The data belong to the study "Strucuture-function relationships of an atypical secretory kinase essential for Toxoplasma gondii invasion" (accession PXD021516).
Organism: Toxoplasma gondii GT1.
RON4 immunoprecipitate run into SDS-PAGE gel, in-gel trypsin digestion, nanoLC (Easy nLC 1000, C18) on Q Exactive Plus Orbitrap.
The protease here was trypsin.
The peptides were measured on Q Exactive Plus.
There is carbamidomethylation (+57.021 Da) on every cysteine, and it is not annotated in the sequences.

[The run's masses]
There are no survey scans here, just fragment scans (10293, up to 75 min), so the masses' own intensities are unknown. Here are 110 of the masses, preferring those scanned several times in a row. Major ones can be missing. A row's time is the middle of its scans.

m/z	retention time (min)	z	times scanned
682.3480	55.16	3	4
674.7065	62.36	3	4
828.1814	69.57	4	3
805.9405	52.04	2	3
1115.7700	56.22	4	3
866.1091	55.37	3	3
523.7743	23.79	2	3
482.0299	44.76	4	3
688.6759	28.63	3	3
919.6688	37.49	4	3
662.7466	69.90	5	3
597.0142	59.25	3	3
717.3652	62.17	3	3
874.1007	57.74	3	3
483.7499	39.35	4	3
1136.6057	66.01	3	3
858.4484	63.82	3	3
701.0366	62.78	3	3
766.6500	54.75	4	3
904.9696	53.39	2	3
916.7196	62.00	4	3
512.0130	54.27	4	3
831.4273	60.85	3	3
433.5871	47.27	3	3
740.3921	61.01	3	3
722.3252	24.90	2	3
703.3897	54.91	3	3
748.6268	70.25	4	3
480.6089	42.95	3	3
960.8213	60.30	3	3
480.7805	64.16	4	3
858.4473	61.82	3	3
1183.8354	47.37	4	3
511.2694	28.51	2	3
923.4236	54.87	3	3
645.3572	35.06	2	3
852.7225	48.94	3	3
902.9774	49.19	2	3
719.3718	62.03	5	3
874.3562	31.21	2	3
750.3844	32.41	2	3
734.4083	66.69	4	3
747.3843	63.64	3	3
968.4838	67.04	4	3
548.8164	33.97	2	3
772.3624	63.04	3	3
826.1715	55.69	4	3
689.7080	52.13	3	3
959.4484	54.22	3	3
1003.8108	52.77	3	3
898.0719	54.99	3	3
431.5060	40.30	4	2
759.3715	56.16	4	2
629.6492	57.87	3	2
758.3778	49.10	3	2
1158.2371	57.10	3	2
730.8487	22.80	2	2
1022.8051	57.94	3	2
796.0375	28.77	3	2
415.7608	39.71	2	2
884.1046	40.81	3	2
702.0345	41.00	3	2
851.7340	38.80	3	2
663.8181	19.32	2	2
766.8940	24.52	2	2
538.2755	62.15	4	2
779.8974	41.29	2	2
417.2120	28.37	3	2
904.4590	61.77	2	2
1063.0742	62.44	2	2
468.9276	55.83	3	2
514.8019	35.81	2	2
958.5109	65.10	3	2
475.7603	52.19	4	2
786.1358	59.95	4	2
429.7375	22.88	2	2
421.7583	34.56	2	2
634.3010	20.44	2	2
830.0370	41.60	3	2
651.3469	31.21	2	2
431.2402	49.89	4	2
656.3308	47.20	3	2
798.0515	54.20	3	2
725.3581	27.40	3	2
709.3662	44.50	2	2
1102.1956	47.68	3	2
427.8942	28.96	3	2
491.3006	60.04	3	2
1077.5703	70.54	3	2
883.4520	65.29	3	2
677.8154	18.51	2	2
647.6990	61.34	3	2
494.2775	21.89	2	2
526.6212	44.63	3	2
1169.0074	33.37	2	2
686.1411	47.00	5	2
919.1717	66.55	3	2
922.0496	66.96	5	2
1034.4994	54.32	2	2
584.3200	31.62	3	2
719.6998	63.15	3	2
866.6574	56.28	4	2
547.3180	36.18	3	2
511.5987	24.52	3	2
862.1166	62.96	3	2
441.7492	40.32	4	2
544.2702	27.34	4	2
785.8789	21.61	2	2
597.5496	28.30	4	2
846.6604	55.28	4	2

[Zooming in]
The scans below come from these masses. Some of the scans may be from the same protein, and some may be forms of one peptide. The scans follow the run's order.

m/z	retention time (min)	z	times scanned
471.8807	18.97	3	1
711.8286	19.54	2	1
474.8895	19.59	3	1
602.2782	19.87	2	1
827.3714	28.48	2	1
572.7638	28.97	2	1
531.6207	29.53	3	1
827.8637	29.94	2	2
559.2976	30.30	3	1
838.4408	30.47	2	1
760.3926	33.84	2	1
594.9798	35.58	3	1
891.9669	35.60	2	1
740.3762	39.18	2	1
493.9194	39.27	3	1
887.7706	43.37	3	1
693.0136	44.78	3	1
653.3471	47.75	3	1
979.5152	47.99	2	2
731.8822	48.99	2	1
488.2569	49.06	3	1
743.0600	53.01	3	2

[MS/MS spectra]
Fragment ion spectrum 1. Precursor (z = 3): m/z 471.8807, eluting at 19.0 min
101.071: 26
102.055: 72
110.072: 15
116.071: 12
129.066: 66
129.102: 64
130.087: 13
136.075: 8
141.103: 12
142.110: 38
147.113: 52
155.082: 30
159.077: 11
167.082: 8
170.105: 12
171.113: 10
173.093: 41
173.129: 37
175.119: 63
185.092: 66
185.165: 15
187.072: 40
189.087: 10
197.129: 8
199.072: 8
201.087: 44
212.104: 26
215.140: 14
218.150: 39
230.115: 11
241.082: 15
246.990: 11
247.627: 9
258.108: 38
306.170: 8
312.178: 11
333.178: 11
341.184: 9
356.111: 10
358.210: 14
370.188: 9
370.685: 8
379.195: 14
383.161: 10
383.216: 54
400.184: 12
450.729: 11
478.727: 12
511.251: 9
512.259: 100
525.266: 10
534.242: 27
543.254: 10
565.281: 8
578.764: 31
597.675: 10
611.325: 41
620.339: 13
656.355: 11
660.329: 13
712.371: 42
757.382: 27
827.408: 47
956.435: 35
Hits:
#1 AGEAEEDTVEAHR, probability 99%
Protein: Uncharacterized protein (TGGT1_234560, S7WBI7)
Peak annotations:
| m/z | ion |
|---|---|
| 512.259 | y4 |
| 102.055 | imm(E) |
| 129.066 | b2 |
| 175.119 | y1 |
| 383.216 | y3 |
| 827.408 | y7 |
| 201.087 | int(EA) |
| 712.371 | y6 |
| 173.093 | int(EA-CO) |
| 611.325 | y5 |
| 187.072 | int(GE) |
| 258.108 | b3 |
| 956.435 | y8 |
| 578.764 | y10++ |
| 534.242 | y9-H2O++ |
| 101.071 | a2 |
| 110.072 | imm(H) |
| 478.727 | y8++ |
| 230.115 | a3 |
| 159.077 | int(GE-CO) |
| 312.178 | y2 |
| 543.254 | y9++ |
| 247.627 | y4-H2O++ |
| 306.170 | y5++ |

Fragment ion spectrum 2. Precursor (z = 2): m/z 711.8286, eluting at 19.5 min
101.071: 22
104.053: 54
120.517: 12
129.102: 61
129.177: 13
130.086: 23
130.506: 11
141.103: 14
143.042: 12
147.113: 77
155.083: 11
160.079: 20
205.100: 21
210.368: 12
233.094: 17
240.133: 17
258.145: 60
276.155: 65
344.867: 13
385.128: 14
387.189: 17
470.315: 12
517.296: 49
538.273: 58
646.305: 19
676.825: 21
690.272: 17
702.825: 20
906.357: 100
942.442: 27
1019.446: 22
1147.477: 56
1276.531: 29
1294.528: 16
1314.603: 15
Hits:
#1 MTDADRTDLQEK, probability 98%
Protein: Heat shock protein (TGGT1_251780, S7V012)
Peak annotations:
| m/z | ion |
|---|---|
| 906.357 | b8 |
| 147.113 | y1 |
| 276.155 | y2 |
| 129.102 | y1-H2O |
| 258.145 | y2-H2O |
| 538.273 | y9++ |
| 104.053 | imm(M) |
| 517.296 | y4 |
| 1276.531 | b11 |
| 130.086 | y1-NH3 |
| 101.071 | imm(Q) |
| 1019.446 | b9 |
| 205.100 | a2 |
| 702.825 | parent-H2O++ |
| 646.305 | y11++ |
| 387.189 | y3-NH3 |
| 233.094 | b2 |

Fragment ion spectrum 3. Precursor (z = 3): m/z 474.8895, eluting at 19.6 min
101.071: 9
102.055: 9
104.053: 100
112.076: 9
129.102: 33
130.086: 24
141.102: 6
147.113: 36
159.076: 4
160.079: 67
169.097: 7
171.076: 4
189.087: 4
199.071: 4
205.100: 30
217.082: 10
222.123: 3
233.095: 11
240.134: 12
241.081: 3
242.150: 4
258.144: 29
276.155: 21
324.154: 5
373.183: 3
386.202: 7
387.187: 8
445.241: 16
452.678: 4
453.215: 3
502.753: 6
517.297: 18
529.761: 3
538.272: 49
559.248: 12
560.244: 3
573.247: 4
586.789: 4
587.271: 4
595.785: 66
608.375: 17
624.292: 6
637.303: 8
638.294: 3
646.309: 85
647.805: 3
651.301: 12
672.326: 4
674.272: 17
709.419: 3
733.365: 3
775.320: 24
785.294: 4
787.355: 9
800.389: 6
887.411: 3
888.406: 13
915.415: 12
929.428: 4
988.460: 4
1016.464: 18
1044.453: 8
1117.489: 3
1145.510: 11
The same neutral mass as scan 2, at another charge and at about the same time. The peaks in common include scan 2's b2, y1, y2, y4, y9++ and y11++.
Hits:
#1 MTDADRTDLQEK, probability 99%
Protein: Heat shock protein (TGGT1_251780, S7V012)
Peak annotations:
| m/z | ion |
|---|---|
| 104.053 | imm(M) |
| 646.309 | y11++ |
| 595.785 | y10++ |
| 538.272 | y9++ |
| 147.113 | y1 |
| 129.102 | y1-H2O |
| 205.100 | a2 |
| 258.144 | y2-H2O |
| 130.086 | y1-NH3 |
| 276.155 | y2 |
| 517.297 | y4 |
| 445.241 | y7++ |
| 233.095 | b2 |
| 217.082 | int(TD) |
| 102.055 | imm(E) |
| 101.071 | imm(Q) |
| 387.187 | y3-NH3 |
| 637.303 | y11-H2O++ |
| 386.202 | y3-H2O |
| 502.753 | y8++ |
| 587.271 | y10-NH3++ |
| 199.071 | int(TD-H2O) |
| 189.087 | int(TD-CO) |
| 242.150 | int(LQ) |
| 529.761 | y9-NH3++ |
| 733.365 | y6 |
| 373.183 | int(DRT) |

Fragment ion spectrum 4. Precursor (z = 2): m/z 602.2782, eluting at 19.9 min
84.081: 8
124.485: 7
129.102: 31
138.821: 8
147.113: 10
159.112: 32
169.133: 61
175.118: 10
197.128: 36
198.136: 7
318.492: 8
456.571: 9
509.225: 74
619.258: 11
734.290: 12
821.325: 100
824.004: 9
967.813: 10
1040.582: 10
Hits:
#1 SVPVSDEGEER, probability 95%
Protein: Uncharacterized protein (TGGT1_234560, S7WBI7)
Peak annotations:
| m/z | ion |
|---|---|
| 821.325 | y7 |
| 509.225 | y9++ |
| 169.133 | int(VP-CO) |
| 197.128 | int(VP) |
| 159.112 | a2 |
| 734.290 | y6 |
| 619.258 | y5 |
| 175.118 | y1 |

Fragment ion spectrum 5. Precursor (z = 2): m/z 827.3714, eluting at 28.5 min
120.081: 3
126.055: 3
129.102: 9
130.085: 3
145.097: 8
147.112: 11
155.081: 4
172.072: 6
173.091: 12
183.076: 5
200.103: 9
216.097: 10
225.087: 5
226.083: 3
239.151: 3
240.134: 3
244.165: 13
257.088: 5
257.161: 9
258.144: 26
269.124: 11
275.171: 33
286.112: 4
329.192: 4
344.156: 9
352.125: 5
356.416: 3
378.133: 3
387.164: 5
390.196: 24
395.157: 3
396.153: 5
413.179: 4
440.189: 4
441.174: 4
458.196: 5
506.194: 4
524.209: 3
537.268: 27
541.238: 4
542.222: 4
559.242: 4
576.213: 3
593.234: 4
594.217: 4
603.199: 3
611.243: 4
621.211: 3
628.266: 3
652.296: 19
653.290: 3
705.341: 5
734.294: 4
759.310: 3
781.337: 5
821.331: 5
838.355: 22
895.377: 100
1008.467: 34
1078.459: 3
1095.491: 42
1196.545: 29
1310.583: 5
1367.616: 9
Hits:
#1 ATNGNTSLGGEDFDQK, probability 99%
Protein: Heat shock protein (TGGT1_251780, S7V012)
Peak annotations:
| m/z | ion |
|---|---|
| 895.377 | y8 |
| 1095.491 | y10 |
| 1008.467 | y9 |
| 275.171 | y2 |
| 1196.545 | y11 |
| 537.268 | y4 |
| 258.144 | y2-NH3 |
| 390.196 | y3 |
| 838.355 | y7 |
| 652.296 | y5 |
| 173.091 | b2 |
| 147.112 | y1 |
| 269.124 | b3-H2O |
| 216.097 | int(TN) |
| 257.161 | y2-H2O |
| 129.102 | y1-H2O |
| 1367.616 | y13 |
| 344.156 | b4 |
| 145.097 | a2 |
| 172.072 | int(NG) |
| 781.337 | y6 |
| 387.164 | int(TNGN) |
| 458.196 | b5 |
| 1310.583 | y12 |
| 821.331 | y7-NH3 |
| 286.112 | int(NGN) |
| 541.238 | b6-H2O |
| 155.081 | b2-H2O |
| 542.222 | b6-NH3 |
| 441.174 | b5-NH3 |
| 559.242 | b6 |
| 440.189 | b5-H2O |
| 1078.459 | y10-NH3 |
| 628.266 | b7-H2O |
| 130.085 | y1-NH3 |
| 120.081 | imm(F) |

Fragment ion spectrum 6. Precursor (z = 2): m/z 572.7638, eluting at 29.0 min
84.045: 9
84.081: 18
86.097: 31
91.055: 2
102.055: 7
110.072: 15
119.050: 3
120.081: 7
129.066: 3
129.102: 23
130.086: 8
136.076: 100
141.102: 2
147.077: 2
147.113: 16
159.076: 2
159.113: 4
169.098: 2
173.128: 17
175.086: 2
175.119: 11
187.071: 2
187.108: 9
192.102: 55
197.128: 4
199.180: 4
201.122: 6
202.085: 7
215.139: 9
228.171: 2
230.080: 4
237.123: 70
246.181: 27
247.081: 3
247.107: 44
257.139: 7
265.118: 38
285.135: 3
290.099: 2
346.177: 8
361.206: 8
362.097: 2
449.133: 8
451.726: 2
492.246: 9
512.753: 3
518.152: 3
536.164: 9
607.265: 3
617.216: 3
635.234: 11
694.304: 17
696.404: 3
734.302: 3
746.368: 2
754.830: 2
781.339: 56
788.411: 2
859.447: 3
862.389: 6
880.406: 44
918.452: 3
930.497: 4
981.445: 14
Hits:
#1 YTVSSDMDVK, probability 99%
Protein: Ribosomal protein RPL27 (TGGT1_262690, S7UYE2)
Peak annotations:
| m/z | ion |
|---|---|
| 136.076 | imm(Y) |
| 237.123 | a2 |
| 781.339 | y7 |
| 880.406 | y8 |
| 247.107 | b2-H2O |
| 265.118 | b2 |
| 246.181 | y2 |
| 129.102 | y1-H2O |
| 84.081 | imm(K-NH3) |
| 694.304 | y6 |
| 173.128 | int(TV-CO) |
| 147.113 | y1 |
| 981.445 | y9 |
| 492.246 | y4 |
| 187.108 | int(VS) |
| 130.086 | y1-NH3 |
| 449.133 | int(SDMD) |
| 346.177 | b3-H2O |
| 361.206 | y3 |
| 201.122 | int(TV) |
| 862.389 | y8-H2O |
| 159.113 | int(VS-CO) |
| 607.265 | y5 |
| 228.171 | y2-H2O |
| 362.097 | int(DMD) |
| 290.099 | int(SSD) |
| 169.098 | int(VS-H2O) |

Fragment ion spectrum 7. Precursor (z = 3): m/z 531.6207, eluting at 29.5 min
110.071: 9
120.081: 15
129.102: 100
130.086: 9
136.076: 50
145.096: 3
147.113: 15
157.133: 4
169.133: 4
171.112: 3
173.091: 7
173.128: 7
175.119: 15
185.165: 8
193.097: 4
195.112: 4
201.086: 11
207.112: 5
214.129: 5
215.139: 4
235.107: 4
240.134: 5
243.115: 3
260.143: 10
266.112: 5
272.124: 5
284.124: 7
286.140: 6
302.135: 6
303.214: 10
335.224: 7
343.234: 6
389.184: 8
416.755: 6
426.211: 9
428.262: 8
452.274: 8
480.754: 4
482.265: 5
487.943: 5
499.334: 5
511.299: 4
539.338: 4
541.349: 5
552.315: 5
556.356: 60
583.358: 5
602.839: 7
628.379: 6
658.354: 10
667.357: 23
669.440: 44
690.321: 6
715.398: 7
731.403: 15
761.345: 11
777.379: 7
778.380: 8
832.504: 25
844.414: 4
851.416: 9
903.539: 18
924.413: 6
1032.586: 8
Hits:
#1 MKETAEAYIGRPVK, probability 99%
Protein: Heat shock protein (TGGT1_251780, S7V012)
Peak annotations:
| m/z | ion |
|---|---|
| 129.102 | y1-H2O |
| 556.356 | y5 |
| 136.076 | imm(Y) |
| 669.440 | y6 |
| 832.504 | y7 |
| 667.357 | y12++ |
| 903.539 | y8 |
| 731.403 | y13++ |
| 147.113 | y1 |
| 761.345 | b7 |
| 201.086 | int(AE) |
| 260.143 | b2 |
| 658.354 | y12-H2O++ |
| 130.086 | y1-NH3 |
| 1032.586 | y9 |
| 452.274 | y8++ |
| 389.184 | b3 |
| 284.124 | int(ETA-H2O) |
| 602.839 | y11++ |
| 173.091 | int(TA) |
| 335.224 | y6++ |
| 302.135 | int(ETA) |
| 690.321 | b6 |
| 924.413 | b8 |
| 343.234 | y3 |
| 416.755 | y7++ |
| 487.943 | y13+++ |
| 214.129 | int(GR) |
| 207.112 | int(AY-CO) |
| 272.124 | int(AEA) |
| 499.334 | y4 |
| 552.315 | y10++ |
| 235.107 | int(AY) |
| 243.115 | b2-NH3 |
| 171.112 | int(IG) |
| 145.096 | int(TA-CO) |

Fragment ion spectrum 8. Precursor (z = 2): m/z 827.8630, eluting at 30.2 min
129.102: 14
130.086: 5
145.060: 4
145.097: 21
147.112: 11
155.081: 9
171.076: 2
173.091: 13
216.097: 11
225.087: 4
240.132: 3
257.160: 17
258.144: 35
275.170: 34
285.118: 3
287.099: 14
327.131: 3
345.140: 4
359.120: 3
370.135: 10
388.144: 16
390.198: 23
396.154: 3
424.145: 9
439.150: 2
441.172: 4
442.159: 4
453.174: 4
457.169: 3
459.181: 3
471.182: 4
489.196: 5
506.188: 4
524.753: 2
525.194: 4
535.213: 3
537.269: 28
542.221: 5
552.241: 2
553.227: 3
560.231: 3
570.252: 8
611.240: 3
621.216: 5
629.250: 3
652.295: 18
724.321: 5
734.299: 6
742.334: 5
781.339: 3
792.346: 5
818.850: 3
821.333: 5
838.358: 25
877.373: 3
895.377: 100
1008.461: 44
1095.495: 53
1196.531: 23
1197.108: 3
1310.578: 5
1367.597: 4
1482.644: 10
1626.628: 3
Compared with scan 5, the neutral mass is about 0.98 Da heavier. Recurring here: that scan's y6, y7, y8, y9, y10, y11, y12 and y13. Moved by the same mass: that scan's b4 to 345.140, b5 to 459.181, b6 to 560.231.
Hits:
#1 ATN[Deamidated]GNTSLGGEDFDQK, probability 99%
Protein: Heat shock protein (TGGT1_251780, S7V012)
Peak annotations:
| m/z | ion |
|---|---|
| 895.377 | y8 |
| 1095.495 | y10 |
| 1008.461 | y9 |
| 258.144 | y2-NH3 |
| 275.170 | y2 |
| 537.269 | y4 |
| 838.358 | y7 |
| 390.198 | y3 |
| 1196.531 | y11 |
| 145.097 | a2 |
| 652.295 | y5 |
| 257.160 | y2-H2O |
| 388.144 | int(TN[Deamidated]GN) |
| 287.099 | int(N[Deamidated]GN) |
| 129.102 | y1-H2O |
| 173.091 | b2 |
| 216.097 | int(NT) |
| 147.112 | y1 |
| 1482.644 | y14 |
| 155.081 | b2-H2O |
| 1310.578 | y12 |
| 821.333 | y7-NH3 |
| 542.221 | b6-H2O |
| 792.346 | y15++ |
| 742.334 | b8-H2O |
| 130.086 | y1-NH3 |
| 441.172 | b5-H2O |
| 442.159 | b5-NH3 |
| 1367.597 | y13 |
| 345.140 | b4 |
| 506.188 | int(DFDQ) |
| 629.250 | b7-H2O |
| 818.850 | parent-H2O++ |
| 459.181 | b5 |
| 327.131 | b4-H2O |
| 359.120 | int(GGED) |
| 560.231 | b6 |
| 877.373 | y8-H2O |
| 781.339 | y6 |

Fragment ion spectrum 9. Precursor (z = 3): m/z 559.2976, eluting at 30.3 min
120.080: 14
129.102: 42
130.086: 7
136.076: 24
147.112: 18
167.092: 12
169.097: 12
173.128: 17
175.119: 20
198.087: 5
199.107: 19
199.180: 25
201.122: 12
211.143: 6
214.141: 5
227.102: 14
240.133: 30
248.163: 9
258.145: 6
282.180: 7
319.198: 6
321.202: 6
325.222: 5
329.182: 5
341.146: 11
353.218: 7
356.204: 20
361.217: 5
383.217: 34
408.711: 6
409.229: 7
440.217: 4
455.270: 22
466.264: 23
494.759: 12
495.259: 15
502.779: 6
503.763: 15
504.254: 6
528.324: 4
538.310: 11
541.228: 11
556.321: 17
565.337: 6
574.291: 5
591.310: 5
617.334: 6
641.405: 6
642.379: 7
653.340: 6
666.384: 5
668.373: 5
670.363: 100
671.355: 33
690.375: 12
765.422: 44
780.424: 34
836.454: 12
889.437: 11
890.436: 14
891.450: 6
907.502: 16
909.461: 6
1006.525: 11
Hits:
#1 RQAVTNPENTVFATK, probability 99%
Protein: Heat shock protein (TGGT1_251780, S7V012)
Peak annotations:
| m/z | ion |
|---|---|
| 670.363 | b6 |
| 129.102 | y1-H2O |
| 780.424 | y7 |
| 466.264 | y4 |
| 455.270 | b4 |
| 356.204 | b3 |
| 199.107 | int(PE-CO) |
| 147.112 | y1 |
| 556.321 | b5 |
| 173.128 | int(VT-CO) |
| 495.259 | y9-NH3++ |
| 503.763 | y9++ |
| 227.102 | int(PE) |
| 120.080 | imm(F) |
| 201.122 | int(VT) |
| 494.759 | y9-H2O++ |
| 538.310 | b5-H2O |
| 1006.525 | y9 |
| 341.146 | int(NPE) |
| 248.163 | y2 |
| 130.086 | y1-NH3 |
| 565.337 | y5 |
| 319.198 | y3 |
| 653.340 | b6-NH3 |
| 909.461 | y8 |
| 891.450 | y8-H2O |
| 666.384 | y6 |
| 440.217 | b8-NH3++ |
| 528.324 | a5 |

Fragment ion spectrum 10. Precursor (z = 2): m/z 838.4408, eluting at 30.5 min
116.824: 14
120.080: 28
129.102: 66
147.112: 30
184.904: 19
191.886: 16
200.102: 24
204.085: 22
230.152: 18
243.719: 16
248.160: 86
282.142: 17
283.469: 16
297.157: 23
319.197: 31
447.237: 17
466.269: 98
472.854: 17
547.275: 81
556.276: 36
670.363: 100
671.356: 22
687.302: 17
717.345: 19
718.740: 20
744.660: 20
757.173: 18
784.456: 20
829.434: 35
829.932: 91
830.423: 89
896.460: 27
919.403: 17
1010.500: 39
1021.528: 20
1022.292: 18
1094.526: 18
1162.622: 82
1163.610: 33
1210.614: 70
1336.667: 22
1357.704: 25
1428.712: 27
Same neutral mass as scan 9, in a different charge state and at about the same time. The peaks in common include scan 9's b6, y1, y2, y3 and y4.
Hits:
#1 RQAVTNPENTVFATK, probability 99%
Protein: Heat shock protein (TGGT1_251780, S7V012)
Peak annotations:
| m/z | ion |
|---|---|
| 670.363 | b6 |
| 466.269 | y4 |
| 829.932 | parent-NH3++ |
| 248.160 | y2 |
| 547.275 | b10-H2O++ |
| 1210.614 | b11 |
| 129.102 | y1-H2O |
| 1010.500 | b9 |
| 556.276 | b10++ |
| 829.434 | parent-H2O++ |
| 319.197 | y3 |
| 147.112 | y1 |
| 120.080 | imm(F) |
| 1428.712 | b13 |
| 896.460 | b8 |
| 200.102 | int(QA) |
| 230.152 | y2-H2O |
| 1094.526 | b10-NH3 |

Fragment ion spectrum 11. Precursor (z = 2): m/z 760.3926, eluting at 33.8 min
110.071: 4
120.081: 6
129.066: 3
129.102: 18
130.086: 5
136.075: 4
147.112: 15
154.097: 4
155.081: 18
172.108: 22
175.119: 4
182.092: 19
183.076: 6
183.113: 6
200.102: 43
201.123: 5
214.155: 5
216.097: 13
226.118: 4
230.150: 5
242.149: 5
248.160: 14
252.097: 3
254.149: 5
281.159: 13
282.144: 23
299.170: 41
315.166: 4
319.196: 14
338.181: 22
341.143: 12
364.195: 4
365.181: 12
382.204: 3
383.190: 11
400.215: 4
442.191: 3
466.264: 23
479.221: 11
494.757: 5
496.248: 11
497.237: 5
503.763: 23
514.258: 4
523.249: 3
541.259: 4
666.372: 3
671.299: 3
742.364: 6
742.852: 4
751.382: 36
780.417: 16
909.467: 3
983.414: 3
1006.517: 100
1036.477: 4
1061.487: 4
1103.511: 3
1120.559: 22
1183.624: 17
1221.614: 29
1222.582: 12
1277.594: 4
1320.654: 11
Relative to scan 10, the neutral mass is about 156.10 Da lighter. Shared peaks include that scan's y1, y2, y3 and y4. Moved by the same mass: that scan's b6 to 514.258 (b5 here).
Hits:
#1 QAVTNPENTVFATK, probability 99%
Protein: Heat shock protein (TGGT1_251780, S7V012)
Peak annotations:
| m/z | ion |
|---|---|
| 1006.517 | y9 |
| 200.102 | b2 |
| 299.170 | b3 |
| 751.382 | parent-H2O++ |
| 1221.614 | y11 |
| 466.264 | y4 |
| 282.144 | b3-NH3 |
| 503.763 | y9++ |
| 1120.559 | y10 |
| 172.108 | a2 |
| 182.092 | b2-H2O |
| 129.102 | y1-H2O |
| 780.417 | y7 |
| 147.112 | y1 |
| 248.160 | y2 |
| 319.196 | y3 |
| 281.159 | b3-H2O |
| 216.097 | int(TN) |
| 341.143 | int(NPE) |
| 383.190 | b4-NH3 |
| 1320.654 | y12 |
| 496.248 | b5-H2O |
| 183.113 | int(VT-H2O) |
| 183.076 | b2-NH3 |
| 120.081 | imm(F) |
| 201.123 | int(VT) |
| 494.757 | y9-H2O++ |
| 130.086 | y1-NH3 |
| 230.150 | y2-H2O |
| 497.237 | b5-NH3 |
| 514.258 | b5 |
| 400.215 | b4 |
| 315.166 | int(VTN) |
| 541.259 | int(PENTV) |
| 382.204 | b4-H2O |
| 909.467 | y8 |
| 666.372 | y6 |
| 442.191 | int(TNPE) |

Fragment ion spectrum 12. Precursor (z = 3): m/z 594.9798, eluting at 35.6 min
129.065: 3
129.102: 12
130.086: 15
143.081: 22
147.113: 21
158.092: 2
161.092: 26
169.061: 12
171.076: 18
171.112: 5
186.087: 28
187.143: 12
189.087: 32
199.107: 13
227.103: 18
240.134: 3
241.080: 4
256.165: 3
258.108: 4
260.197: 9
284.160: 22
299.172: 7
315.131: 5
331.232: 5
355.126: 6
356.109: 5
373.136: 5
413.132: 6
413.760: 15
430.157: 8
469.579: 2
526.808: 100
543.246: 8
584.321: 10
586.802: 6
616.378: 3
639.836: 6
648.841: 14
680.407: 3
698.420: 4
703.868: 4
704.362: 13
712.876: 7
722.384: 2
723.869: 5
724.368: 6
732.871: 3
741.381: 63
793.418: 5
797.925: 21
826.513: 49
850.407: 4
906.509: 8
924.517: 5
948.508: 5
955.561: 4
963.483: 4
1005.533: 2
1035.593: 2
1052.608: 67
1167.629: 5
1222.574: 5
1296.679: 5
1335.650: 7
Hits:
#1 STLGQEDPEPIREALK, probability 99%
Protein: Heat shock protein (TGGT1_251780, S7V012)
Peak annotations:
| m/z | ion |
|---|---|
| 526.808 | y9++ |
| 1052.608 | y9 |
| 741.381 | y13++ |
| 826.513 | y7 |
| 189.087 | b2 |
| 186.087 | int(GQ) |
| 161.092 | a2 |
| 284.160 | b3-H2O |
| 147.113 | y1 |
| 797.925 | y14++ |
| 171.076 | b2-H2O |
| 227.103 | int(PE) |
| 413.760 | y7++ |
| 130.086 | y1-NH3 |
| 648.841 | y11++ |
| 704.362 | y12-NH3++ |
| 199.107 | int(PE-CO) |
| 129.102 | y1-H2O |
| 584.321 | y10++ |
| 260.197 | y2 |
| 430.157 | int(GQED) |
| 712.876 | y12++ |
| 299.172 | int(LGQ) |
| 355.126 | int(QED-H2O) |
| 639.836 | y11-H2O++ |
| 1296.679 | y11 |
| 171.112 | int(LG) |
| 1167.629 | y10 |
| 373.136 | int(QED) |
| 331.232 | y3 |
| 315.131 | int(GQE) |
| 258.108 | int(QE) |
| 703.868 | y12-H2O++ |
| 955.561 | y8 |
| 616.378 | y5 |
| 732.871 | y13-NH3++ |
| 680.407 | int(PIREAL) |
| 722.384 | int(PEPIRE) |
| 158.092 | int(GQ-CO) |

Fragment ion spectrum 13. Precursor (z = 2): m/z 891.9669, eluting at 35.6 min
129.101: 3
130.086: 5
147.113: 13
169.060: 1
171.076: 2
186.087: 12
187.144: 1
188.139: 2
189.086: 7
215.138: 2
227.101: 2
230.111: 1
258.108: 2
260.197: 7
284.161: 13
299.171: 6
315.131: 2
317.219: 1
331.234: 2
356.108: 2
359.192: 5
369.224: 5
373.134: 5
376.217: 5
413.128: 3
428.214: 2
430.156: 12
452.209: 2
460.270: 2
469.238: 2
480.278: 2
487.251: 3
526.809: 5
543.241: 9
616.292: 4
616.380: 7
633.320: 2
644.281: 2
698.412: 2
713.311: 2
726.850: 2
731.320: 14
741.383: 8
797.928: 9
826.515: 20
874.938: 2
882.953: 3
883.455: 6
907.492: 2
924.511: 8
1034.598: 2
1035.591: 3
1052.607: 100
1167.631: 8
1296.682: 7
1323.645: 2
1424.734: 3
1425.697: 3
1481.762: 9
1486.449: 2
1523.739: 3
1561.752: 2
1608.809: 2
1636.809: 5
Same neutral mass as scan 12, in a different charge state and at about the same time. Recurring here: that scan's y5, y7, y9, y9++, y10, y11, y13++ and y14++.
Hits:
#1 STLGQEDPEPIREALK, probability 99%
Protein: Heat shock protein (TGGT1_251780, S7V012)
Peak annotations:
| m/z | ion |
|---|---|
| 1052.607 | y9 |
| 826.515 | y7 |
| 731.320 | b7 |
| 147.113 | y1 |
| 284.161 | b3-H2O |
| 186.087 | int(GQ) |
| 430.156 | int(GQED) |
| 1481.762 | y13 |
| 797.928 | y14++ |
| 741.383 | y13++ |
| 1167.631 | y10 |
| 260.197 | y2 |
| 1296.682 | y11 |
| 189.086 | b2 |
| 616.380 | y5 |
| 299.171 | int(LGQ) |
| 883.455 | parent-NH3++ |
| 130.086 | y1-NH3 |
| 359.192 | b4 |
| 1636.809 | b15 |
| 373.134 | int(QED) |
| 526.809 | y9++ |
| 616.292 | b6 |
| 129.101 | y1-H2O |
| 1523.739 | b14 |
| 1424.734 | y12 |
| 1035.591 | y9-NH3 |
| 882.953 | parent-H2O++ |
| 487.251 | b5 |
| 331.234 | y3 |
| 713.311 | b7-H2O |
| 258.108 | int(QE) |
| 1034.598 | y9-H2O |
| 171.076 | b2-H2O |
| 469.238 | b5-H2O |
| 315.131 | int(GQE) |
| 726.850 | b13++ |
| 1323.645 | b12 |
| 215.138 | int(TL) |
| 428.214 | int(LGQE) |
| 227.101 | int(PE) |
| 187.144 | int(TL-CO) |

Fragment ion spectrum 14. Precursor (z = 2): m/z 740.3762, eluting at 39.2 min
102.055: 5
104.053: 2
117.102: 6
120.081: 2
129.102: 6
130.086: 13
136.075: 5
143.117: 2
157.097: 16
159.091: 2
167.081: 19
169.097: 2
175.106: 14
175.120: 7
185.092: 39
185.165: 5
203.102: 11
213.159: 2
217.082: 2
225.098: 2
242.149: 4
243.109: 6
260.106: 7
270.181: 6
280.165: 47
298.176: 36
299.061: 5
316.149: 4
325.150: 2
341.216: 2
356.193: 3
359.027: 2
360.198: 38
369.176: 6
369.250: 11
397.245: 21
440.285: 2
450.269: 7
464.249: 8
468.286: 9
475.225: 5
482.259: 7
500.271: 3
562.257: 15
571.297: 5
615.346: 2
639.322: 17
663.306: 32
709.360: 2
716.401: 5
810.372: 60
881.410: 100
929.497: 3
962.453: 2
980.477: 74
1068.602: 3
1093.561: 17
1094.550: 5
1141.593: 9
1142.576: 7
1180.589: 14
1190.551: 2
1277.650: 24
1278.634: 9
Hits:
#1 TTPSIVAFTSDGQR, probability 99%
Protein: Heat shock protein (TGGT1_251780, S7V012)
Peak annotations:
| m/z | ion |
|---|---|
| 881.410 | y8 |
| 980.477 | y9 |
| 810.372 | y7 |
| 280.165 | int(PSI-H2O) |
| 185.092 | b2-H2O |
| 360.198 | y3 |
| 298.176 | int(PSI) |
| 663.306 | y6 |
| 1277.650 | y12 |
| 397.245 | int(PSIV) |
| 639.322 | y12++ |
| 1093.561 | y10 |
| 562.257 | y5 |
| 1180.589 | y11 |
| 175.106 | a2 |
| 203.102 | b2 |
| 482.259 | b5-H2O |
| 175.120 | y1 |
| 369.176 | b4-H2O |
| 475.225 | y4 |
| 185.165 | int(IV-CO) |
| 500.271 | b5 |
| 120.081 | imm(F) |
| 213.159 | int(IV) |
| 615.346 | int(PSIVAF) |

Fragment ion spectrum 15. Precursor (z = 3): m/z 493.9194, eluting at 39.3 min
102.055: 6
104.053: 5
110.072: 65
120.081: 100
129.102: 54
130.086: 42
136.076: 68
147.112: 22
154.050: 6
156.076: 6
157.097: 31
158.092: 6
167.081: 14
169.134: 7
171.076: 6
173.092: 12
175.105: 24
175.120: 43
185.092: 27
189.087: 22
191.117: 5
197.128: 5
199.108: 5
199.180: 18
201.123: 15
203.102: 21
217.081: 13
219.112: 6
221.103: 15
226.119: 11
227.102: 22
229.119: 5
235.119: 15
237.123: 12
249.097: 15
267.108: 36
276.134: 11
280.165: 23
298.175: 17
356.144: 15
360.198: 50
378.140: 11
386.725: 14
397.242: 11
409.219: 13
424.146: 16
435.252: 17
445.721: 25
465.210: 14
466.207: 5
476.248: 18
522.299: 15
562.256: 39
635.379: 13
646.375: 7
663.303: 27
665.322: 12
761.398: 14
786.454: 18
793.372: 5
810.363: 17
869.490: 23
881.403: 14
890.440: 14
Same neutral mass as scan 14, in a different charge state and at about the same time. The peaks in common include that scan's b2, y1, y3, y5, y6, y7 and y8.
Hits:
#1 TTPSIVAFTSDGQR, probability 99%
Protein: Heat shock protein (TGGT1_251780, S7V012)
Peak annotations:
| m/z | ion |
|---|---|
| 120.081 | imm(F) |
| 360.198 | y3 |
| 175.120 | y1 |
| 562.256 | y5 |
| 185.092 | b2-H2O |
| 663.303 | y6 |
| 175.105 | a2 |
| 280.165 | int(PSI-H2O) |
| 203.102 | b2 |
| 298.175 | int(PSI) |
| 810.363 | y7 |
| 881.403 | y8 |
| 397.242 | int(PSIV) |
| 158.092 | y1-NH3 |

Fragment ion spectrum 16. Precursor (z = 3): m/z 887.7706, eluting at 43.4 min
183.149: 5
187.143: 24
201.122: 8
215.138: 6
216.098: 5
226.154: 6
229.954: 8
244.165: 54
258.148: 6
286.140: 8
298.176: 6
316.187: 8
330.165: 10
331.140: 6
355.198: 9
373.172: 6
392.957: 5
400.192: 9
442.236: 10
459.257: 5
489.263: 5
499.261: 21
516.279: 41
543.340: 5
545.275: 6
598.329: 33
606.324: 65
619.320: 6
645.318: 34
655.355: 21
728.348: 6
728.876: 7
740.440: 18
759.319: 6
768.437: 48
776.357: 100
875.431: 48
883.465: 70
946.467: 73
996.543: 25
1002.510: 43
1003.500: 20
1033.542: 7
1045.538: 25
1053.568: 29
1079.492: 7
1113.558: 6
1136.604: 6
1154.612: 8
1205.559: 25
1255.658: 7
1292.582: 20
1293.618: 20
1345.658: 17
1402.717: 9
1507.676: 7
Hits:
#1 ARGDVVGIDLGTTNSCVAVMEGSQPK, probability 99%
Protein: Heat shock protein (TGGT1_251780, S7V012)
Peak annotations:
| m/z | ion |
|---|---|
| 776.357 | y7 |
| 946.467 | y9 |
| 883.465 | b9 |
| 244.165 | y2 |
| 768.437 | b8 |
| 875.431 | y8 |
| 516.279 | y5 |
| 645.318 | y6 |
| 598.329 | b6 |
| 1053.568 | b11 |
| 996.543 | b10 |
| 1205.559 | y11 |
| 1045.538 | y10 |
| 655.355 | b7 |
| 499.261 | b5 |
| 1292.582 | y12 |
| 740.440 | a8 |
| 442.236 | b9++ |
| 355.198 | y3-NH3 |
| 400.192 | b4 |
| 286.140 | int(GID) |
| 1154.612 | b12 |
| 1255.658 | b13 |
| 728.876 | b15++ |
| 1507.676 | y14 |
| 759.319 | y7-NH3 |
| 331.140 | int(CVA) |
| 619.320 | b13-H2O++ |
| 226.154 | y2-H2O |
| 1136.604 | b12-H2O |
| 216.098 | int(TN) |
| 459.257 | y4 |

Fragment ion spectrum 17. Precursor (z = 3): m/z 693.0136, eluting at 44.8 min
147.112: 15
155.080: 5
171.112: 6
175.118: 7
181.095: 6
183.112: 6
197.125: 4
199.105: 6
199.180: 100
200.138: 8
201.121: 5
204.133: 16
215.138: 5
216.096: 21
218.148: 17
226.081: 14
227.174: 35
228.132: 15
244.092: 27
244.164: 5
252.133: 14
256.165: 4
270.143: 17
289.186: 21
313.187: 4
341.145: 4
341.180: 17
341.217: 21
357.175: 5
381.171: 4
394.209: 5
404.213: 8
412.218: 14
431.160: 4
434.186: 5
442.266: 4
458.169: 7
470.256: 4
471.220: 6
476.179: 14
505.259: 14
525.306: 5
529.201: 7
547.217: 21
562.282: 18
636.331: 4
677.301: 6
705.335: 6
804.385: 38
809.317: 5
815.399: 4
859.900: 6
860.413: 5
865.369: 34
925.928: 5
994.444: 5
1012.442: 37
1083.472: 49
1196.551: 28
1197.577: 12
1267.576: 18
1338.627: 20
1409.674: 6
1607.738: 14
Hits:
#1 IINEPTAAALAFGMDKDDGK, probability 99%
Protein: Heat shock protein (TGGT1_251780, S7V012)
Peak annotations:
| m/z | ion |
|---|---|
| 199.180 | a2 |
| 1083.472 | y10 |
| 804.385 | y16++ |
| 1012.442 | y9 |
| 227.174 | b2 |
| 865.369 | y8 |
| 1196.551 | y11 |
| 244.092 | int(NE) |
| 341.217 | b3 |
| 216.096 | int(NE-CO) |
| 1338.627 | y13 |
| 1267.576 | y12 |
| 562.282 | y5 |
| 341.180 | int(PTAA) |
| 270.143 | int(PTA) |
| 204.133 | y2 |
| 147.112 | y1 |
| 228.132 | int(IN) |
| 412.218 | int(PTAAA) |
| 226.081 | int(NE-H2O) |
| 252.133 | int(PTA-H2O) |
| 200.138 | int(IN-CO) |
| 677.301 | y6 |
| 181.095 | int(PT-H2O) |
| 859.900 | y17-H2O++ |
| 1409.674 | y14 |
| 705.335 | y14++ |
| 199.105 | int(PT) |
| 171.112 | int(PT-CO) |
| 357.175 | int(INE) |
| 434.186 | y4 |
| 925.928 | y18++ |
| 470.256 | b4 |
| 256.165 | int(AAL) |
| 341.145 | int(NEP) |
| 442.266 | a4 |

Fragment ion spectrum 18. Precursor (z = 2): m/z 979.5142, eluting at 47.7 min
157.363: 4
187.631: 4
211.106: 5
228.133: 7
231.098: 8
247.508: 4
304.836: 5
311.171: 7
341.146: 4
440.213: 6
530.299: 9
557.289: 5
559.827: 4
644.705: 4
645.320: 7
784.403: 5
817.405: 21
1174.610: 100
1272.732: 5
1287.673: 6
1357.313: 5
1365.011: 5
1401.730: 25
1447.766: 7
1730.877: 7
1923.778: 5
Hits:
#1 VQTEVNLPFITADQTGPK, probability 90%
Protein: Heat shock protein (TGGT1_251780, S7V012)
Peak annotations:
| m/z | ion |
|---|---|
| 1174.610 | y11 |
| 1401.730 | y13 |
| 817.405 | y8 |
| 530.299 | y5 |
| 231.098 | int(TE) |
| 311.171 | b3-H2O |
| 228.133 | b2 |
| 1730.877 | y16 |
| 645.320 | y6 |
| 440.213 | b4-H2O |
| 1287.673 | y12 |
| 557.289 | b5 |
| 211.106 | b2-NH3 |

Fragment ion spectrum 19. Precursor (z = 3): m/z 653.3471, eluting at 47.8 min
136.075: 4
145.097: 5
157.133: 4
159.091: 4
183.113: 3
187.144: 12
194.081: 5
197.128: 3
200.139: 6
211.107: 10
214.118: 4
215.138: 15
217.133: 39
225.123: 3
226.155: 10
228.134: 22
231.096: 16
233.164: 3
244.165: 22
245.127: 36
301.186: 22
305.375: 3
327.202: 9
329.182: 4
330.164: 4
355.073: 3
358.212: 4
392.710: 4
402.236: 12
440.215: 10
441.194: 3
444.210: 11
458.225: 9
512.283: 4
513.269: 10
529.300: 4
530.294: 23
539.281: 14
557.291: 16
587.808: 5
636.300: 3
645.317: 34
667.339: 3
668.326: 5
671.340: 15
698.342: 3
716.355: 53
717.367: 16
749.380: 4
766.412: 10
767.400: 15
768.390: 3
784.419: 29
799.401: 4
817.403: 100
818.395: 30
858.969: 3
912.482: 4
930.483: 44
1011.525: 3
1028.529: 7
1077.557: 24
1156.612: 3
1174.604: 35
The same neutral mass as scan 18, at another charge and at about the same time. Shared peaks include scan 18's b2, b5, y5, y6, y8 and y11.
Hits:
#1 VQTEVNLPFITADQTGPK, probability 99%
Protein: Heat shock protein (TGGT1_251780, S7V012)
Peak annotations:
| m/z | ion |
|---|---|
| 817.403 | y8 |
| 716.355 | y7 |
| 930.483 | y9 |
| 217.133 | int(PF-CO) |
| 245.127 | int(PF) |
| 1174.604 | y11 |
| 645.317 | y6 |
| 784.419 | b7 |
| 1077.557 | y10 |
| 530.294 | y5 |
| 301.186 | y3 |
| 228.134 | b2 |
| 244.165 | y2 |
| 557.291 | b5 |
| 231.096 | int(TE) |
| 215.138 | int(IT) |
| 767.400 | b7-NH3 |
| 671.340 | b6 |
| 539.281 | y10++ |
| 402.236 | y4 |
| 187.144 | int(IT-CO) |
| 444.210 | int(TEVN) |
| 513.269 | y5-NH3 |
| 211.107 | b2-NH3 |
| 226.155 | y2-H2O |
| 766.412 | b7-H2O |
| 440.215 | b4-H2O |
| 458.225 | b4 |
| 327.202 | int(VNL) |
| 1028.529 | b9 |
| 200.139 | a2 |
| 587.808 | y11++ |
| 214.118 | int(VN) |
| 512.283 | y5-H2O |
| 330.164 | int(TEV) |
| 799.401 | y8-H2O |
| 529.300 | a5 |
| 912.482 | y9-H2O |
| 329.182 | b3 |
| 358.212 | int(LPF) |
| 197.128 | int(IT-H2O) |
| 1011.525 | b9-NH3 |
| 698.342 | y7-H2O |
| 1156.612 | y11-H2O |
| 441.194 | b4-NH3 |

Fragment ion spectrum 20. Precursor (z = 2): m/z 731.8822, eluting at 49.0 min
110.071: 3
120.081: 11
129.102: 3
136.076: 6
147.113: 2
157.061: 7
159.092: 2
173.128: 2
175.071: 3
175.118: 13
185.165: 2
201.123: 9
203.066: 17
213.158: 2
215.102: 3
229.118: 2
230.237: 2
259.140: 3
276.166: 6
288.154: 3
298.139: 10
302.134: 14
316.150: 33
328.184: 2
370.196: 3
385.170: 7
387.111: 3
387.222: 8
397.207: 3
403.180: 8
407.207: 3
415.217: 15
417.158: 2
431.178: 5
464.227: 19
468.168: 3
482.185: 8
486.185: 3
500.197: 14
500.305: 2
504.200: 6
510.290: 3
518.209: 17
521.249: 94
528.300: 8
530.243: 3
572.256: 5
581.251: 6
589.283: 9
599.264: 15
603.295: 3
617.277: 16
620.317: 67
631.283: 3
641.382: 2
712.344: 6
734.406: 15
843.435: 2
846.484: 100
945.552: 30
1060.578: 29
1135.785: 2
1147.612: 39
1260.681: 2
Hits:
#1 SDLSDVILVGGMTR, probability 99%
Protein: Heat shock protein (TGGT1_251780, S7V012)
Peak annotations:
| m/z | ion |
|---|---|
| 846.484 | y8 |
| 521.249 | y5 |
| 620.317 | y6 |
| 1147.612 | y11 |
| 316.150 | b3 |
| 945.552 | y9 |
| 1060.578 | y10 |
| 464.227 | y4 |
| 203.066 | b2 |
| 518.209 | b5 |
| 617.277 | b6 |
| 415.217 | int(LSDV) |
| 599.264 | b6-H2O |
| 302.134 | int(SDV) |
| 500.197 | b5-H2O |
| 175.118 | y1 |
| 298.139 | b3-H2O |
| 589.283 | a6 |
| 201.123 | int(LS) |
| 403.180 | b4 |
| 385.170 | b4-H2O |
| 712.344 | b7-H2O |
| 276.166 | y2 |
| 431.178 | int(DLSD) |
| 288.154 | a3 |
| 259.140 | y2-NH3 |
| 603.295 | y6-NH3 |
| 175.071 | a2 |
| 215.102 | int(DV) |
| 407.207 | y3 |
| 229.118 | int(DL) |
| 213.158 | int(VI) |
| 185.165 | int(VI-CO) |
| 328.184 | int(DVI) |
| 173.128 | int(LS-CO) |

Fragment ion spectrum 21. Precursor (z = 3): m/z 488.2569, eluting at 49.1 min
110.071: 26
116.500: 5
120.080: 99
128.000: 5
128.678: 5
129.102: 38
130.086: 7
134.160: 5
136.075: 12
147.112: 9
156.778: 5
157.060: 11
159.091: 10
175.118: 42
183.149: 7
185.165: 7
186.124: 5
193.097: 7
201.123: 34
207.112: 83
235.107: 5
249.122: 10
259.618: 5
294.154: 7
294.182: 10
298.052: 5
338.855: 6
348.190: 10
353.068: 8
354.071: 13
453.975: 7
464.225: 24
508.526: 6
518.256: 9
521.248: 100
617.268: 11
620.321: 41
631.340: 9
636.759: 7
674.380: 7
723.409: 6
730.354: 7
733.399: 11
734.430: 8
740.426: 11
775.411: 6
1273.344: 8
Same neutral mass as scan 20, at another charge and at about the same time. Recurring here: that scan's b6, y1, y4, y5 and y6.
Hits:
#1 SDLSDVILVGGMTR, probability 90%
Protein: Heat shock protein (TGGT1_251780, S7V012)
Peak annotations:
| m/z | ion |
|---|---|
| 521.248 | y5 |
| 175.118 | y1 |
| 620.321 | y6 |
| 464.225 | y4 |
| 733.399 | y7 |
| 617.268 | b6 |
| 730.354 | b7 |

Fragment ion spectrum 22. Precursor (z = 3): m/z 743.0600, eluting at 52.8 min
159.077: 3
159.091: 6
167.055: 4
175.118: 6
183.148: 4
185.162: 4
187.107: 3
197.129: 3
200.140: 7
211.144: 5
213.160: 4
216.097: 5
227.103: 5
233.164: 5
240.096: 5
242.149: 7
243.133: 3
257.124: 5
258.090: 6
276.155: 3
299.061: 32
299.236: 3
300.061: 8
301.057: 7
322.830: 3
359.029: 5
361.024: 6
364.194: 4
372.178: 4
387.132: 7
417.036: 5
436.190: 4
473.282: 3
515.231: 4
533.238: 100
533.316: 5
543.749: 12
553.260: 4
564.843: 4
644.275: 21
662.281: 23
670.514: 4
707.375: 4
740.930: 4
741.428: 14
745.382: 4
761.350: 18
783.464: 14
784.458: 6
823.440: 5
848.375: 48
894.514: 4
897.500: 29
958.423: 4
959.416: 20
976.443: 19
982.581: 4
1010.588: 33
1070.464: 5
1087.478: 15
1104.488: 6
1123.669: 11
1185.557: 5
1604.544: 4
Hits:
#1 AKLEELVGGLLQQSVEPCEK, probability 99%
Protein: Heat shock protein (TGGT1_251780, S7V012)
Peak annotations:
| m/z | ion |
|---|---|
| 533.238 | y4 |
| 848.375 | y7 |
| 1010.588 | b10 |
| 897.500 | b9 |
| 662.281 | y5 |
| 644.275 | y5-H2O |
| 959.416 | y8-NH3 |
| 976.443 | y8 |
| 761.350 | y6 |
| 1087.478 | y9-NH3 |
| 783.464 | b7 |
| 543.749 | y9-H2O++ |
| 1123.669 | b11 |
| 200.140 | b2 |
| 242.149 | int(LQ) |
| 387.132 | int(EPC) |
| 1104.488 | y9 |
| 258.090 | int(PC) |
| 227.103 | int(EP) |
| 257.124 | int(QQ) |
| 216.097 | int(QS) |
| 958.423 | y8-H2O |
| 372.178 | y6-H2O++ |
| 515.231 | y4-H2O |
| 213.160 | int(LV) |
| 436.190 | y3 |
| 276.155 | y2 |
| 243.133 | int(LE) |
| 187.107 | int(SV) |

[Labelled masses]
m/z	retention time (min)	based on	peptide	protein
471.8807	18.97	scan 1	AGEAEEDTVEAHR	Uncharacterized protein (S7WBI7)
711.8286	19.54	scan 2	MTDADRTDLQEK	Heat shock protein (S7V012)
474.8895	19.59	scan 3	MTDADRTDLQEK	Heat shock protein (S7V012)
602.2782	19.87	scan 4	SVPVSDEGEER	Uncharacterized protein (S7WBI7)
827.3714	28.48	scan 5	ATNGNTSLGGEDFDQK	Heat shock protein (S7V012)
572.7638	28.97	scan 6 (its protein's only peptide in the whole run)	YTVSSDMDVK	Ribosomal protein RPL27 (S7UYE2) (rests on one peptide)
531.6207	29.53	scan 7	MKETAEAYIGRPVK	Heat shock protein (S7V012)
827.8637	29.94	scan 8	ATN[Deamidated]GNTSLGGEDFDQK	Heat shock protein (S7V012)
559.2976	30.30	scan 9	RQAVTNPENTVFATK	Heat shock protein (S7V012)
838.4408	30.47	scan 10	RQAVTNPENTVFATK	Heat shock protein (S7V012)
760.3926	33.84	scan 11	QAVTNPENTVFATK	Heat shock protein (S7V012)
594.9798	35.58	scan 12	STLGQEDPEPIREALK	Heat shock protein (S7V012)
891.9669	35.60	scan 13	STLGQEDPEPIREALK	Heat shock protein (S7V012)
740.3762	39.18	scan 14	TTPSIVAFTSDGQR	Heat shock protein (S7V012)
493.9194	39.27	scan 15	TTPSIVAFTSDGQR	Heat shock protein (S7V012)
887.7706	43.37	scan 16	ARGDVVGIDLGTTNSCVAVMEGSQPK	Heat shock protein (S7V012)
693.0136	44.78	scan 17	IINEPTAAALAFGMDKDDGK	Heat shock protein (S7V012)
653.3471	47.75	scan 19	VQTEVNLPFITADQTGPK	Heat shock protein (S7V012)
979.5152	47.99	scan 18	VQTEVNLPFITADQTGPK	Heat shock protein (S7V012)
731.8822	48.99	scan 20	SDLSDVILVGGMTR	Heat shock protein (S7V012)
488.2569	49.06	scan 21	SDLSDVILVGGMTR	Heat shock protein (S7V012)
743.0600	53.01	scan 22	AKLEELVGGLLQQSVEPCEK	Heat shock protein (S7V012)

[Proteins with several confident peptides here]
- Scans 1 and 4: 2 peptides of Uncharacterized protein (TGGT1_234560, S7WBI7). These scans cover residues 299-311 and 853-863 of its 1285 residues.
- Scans 2, 3, 5, 7, 8, 9, 10, 11, 12, 13, 14, 15, 16, 17, 18, 19, 20, 21 and 22: 12 peptides of Heat shock protein (TGGT1_251780, S7V012). These scans cover residues 105-130, 140-153, 161-175, 228-241, 273-292, 320-335, 377-394, 403-422, 432-445, 657-668 and 674-689 of its 728 residues.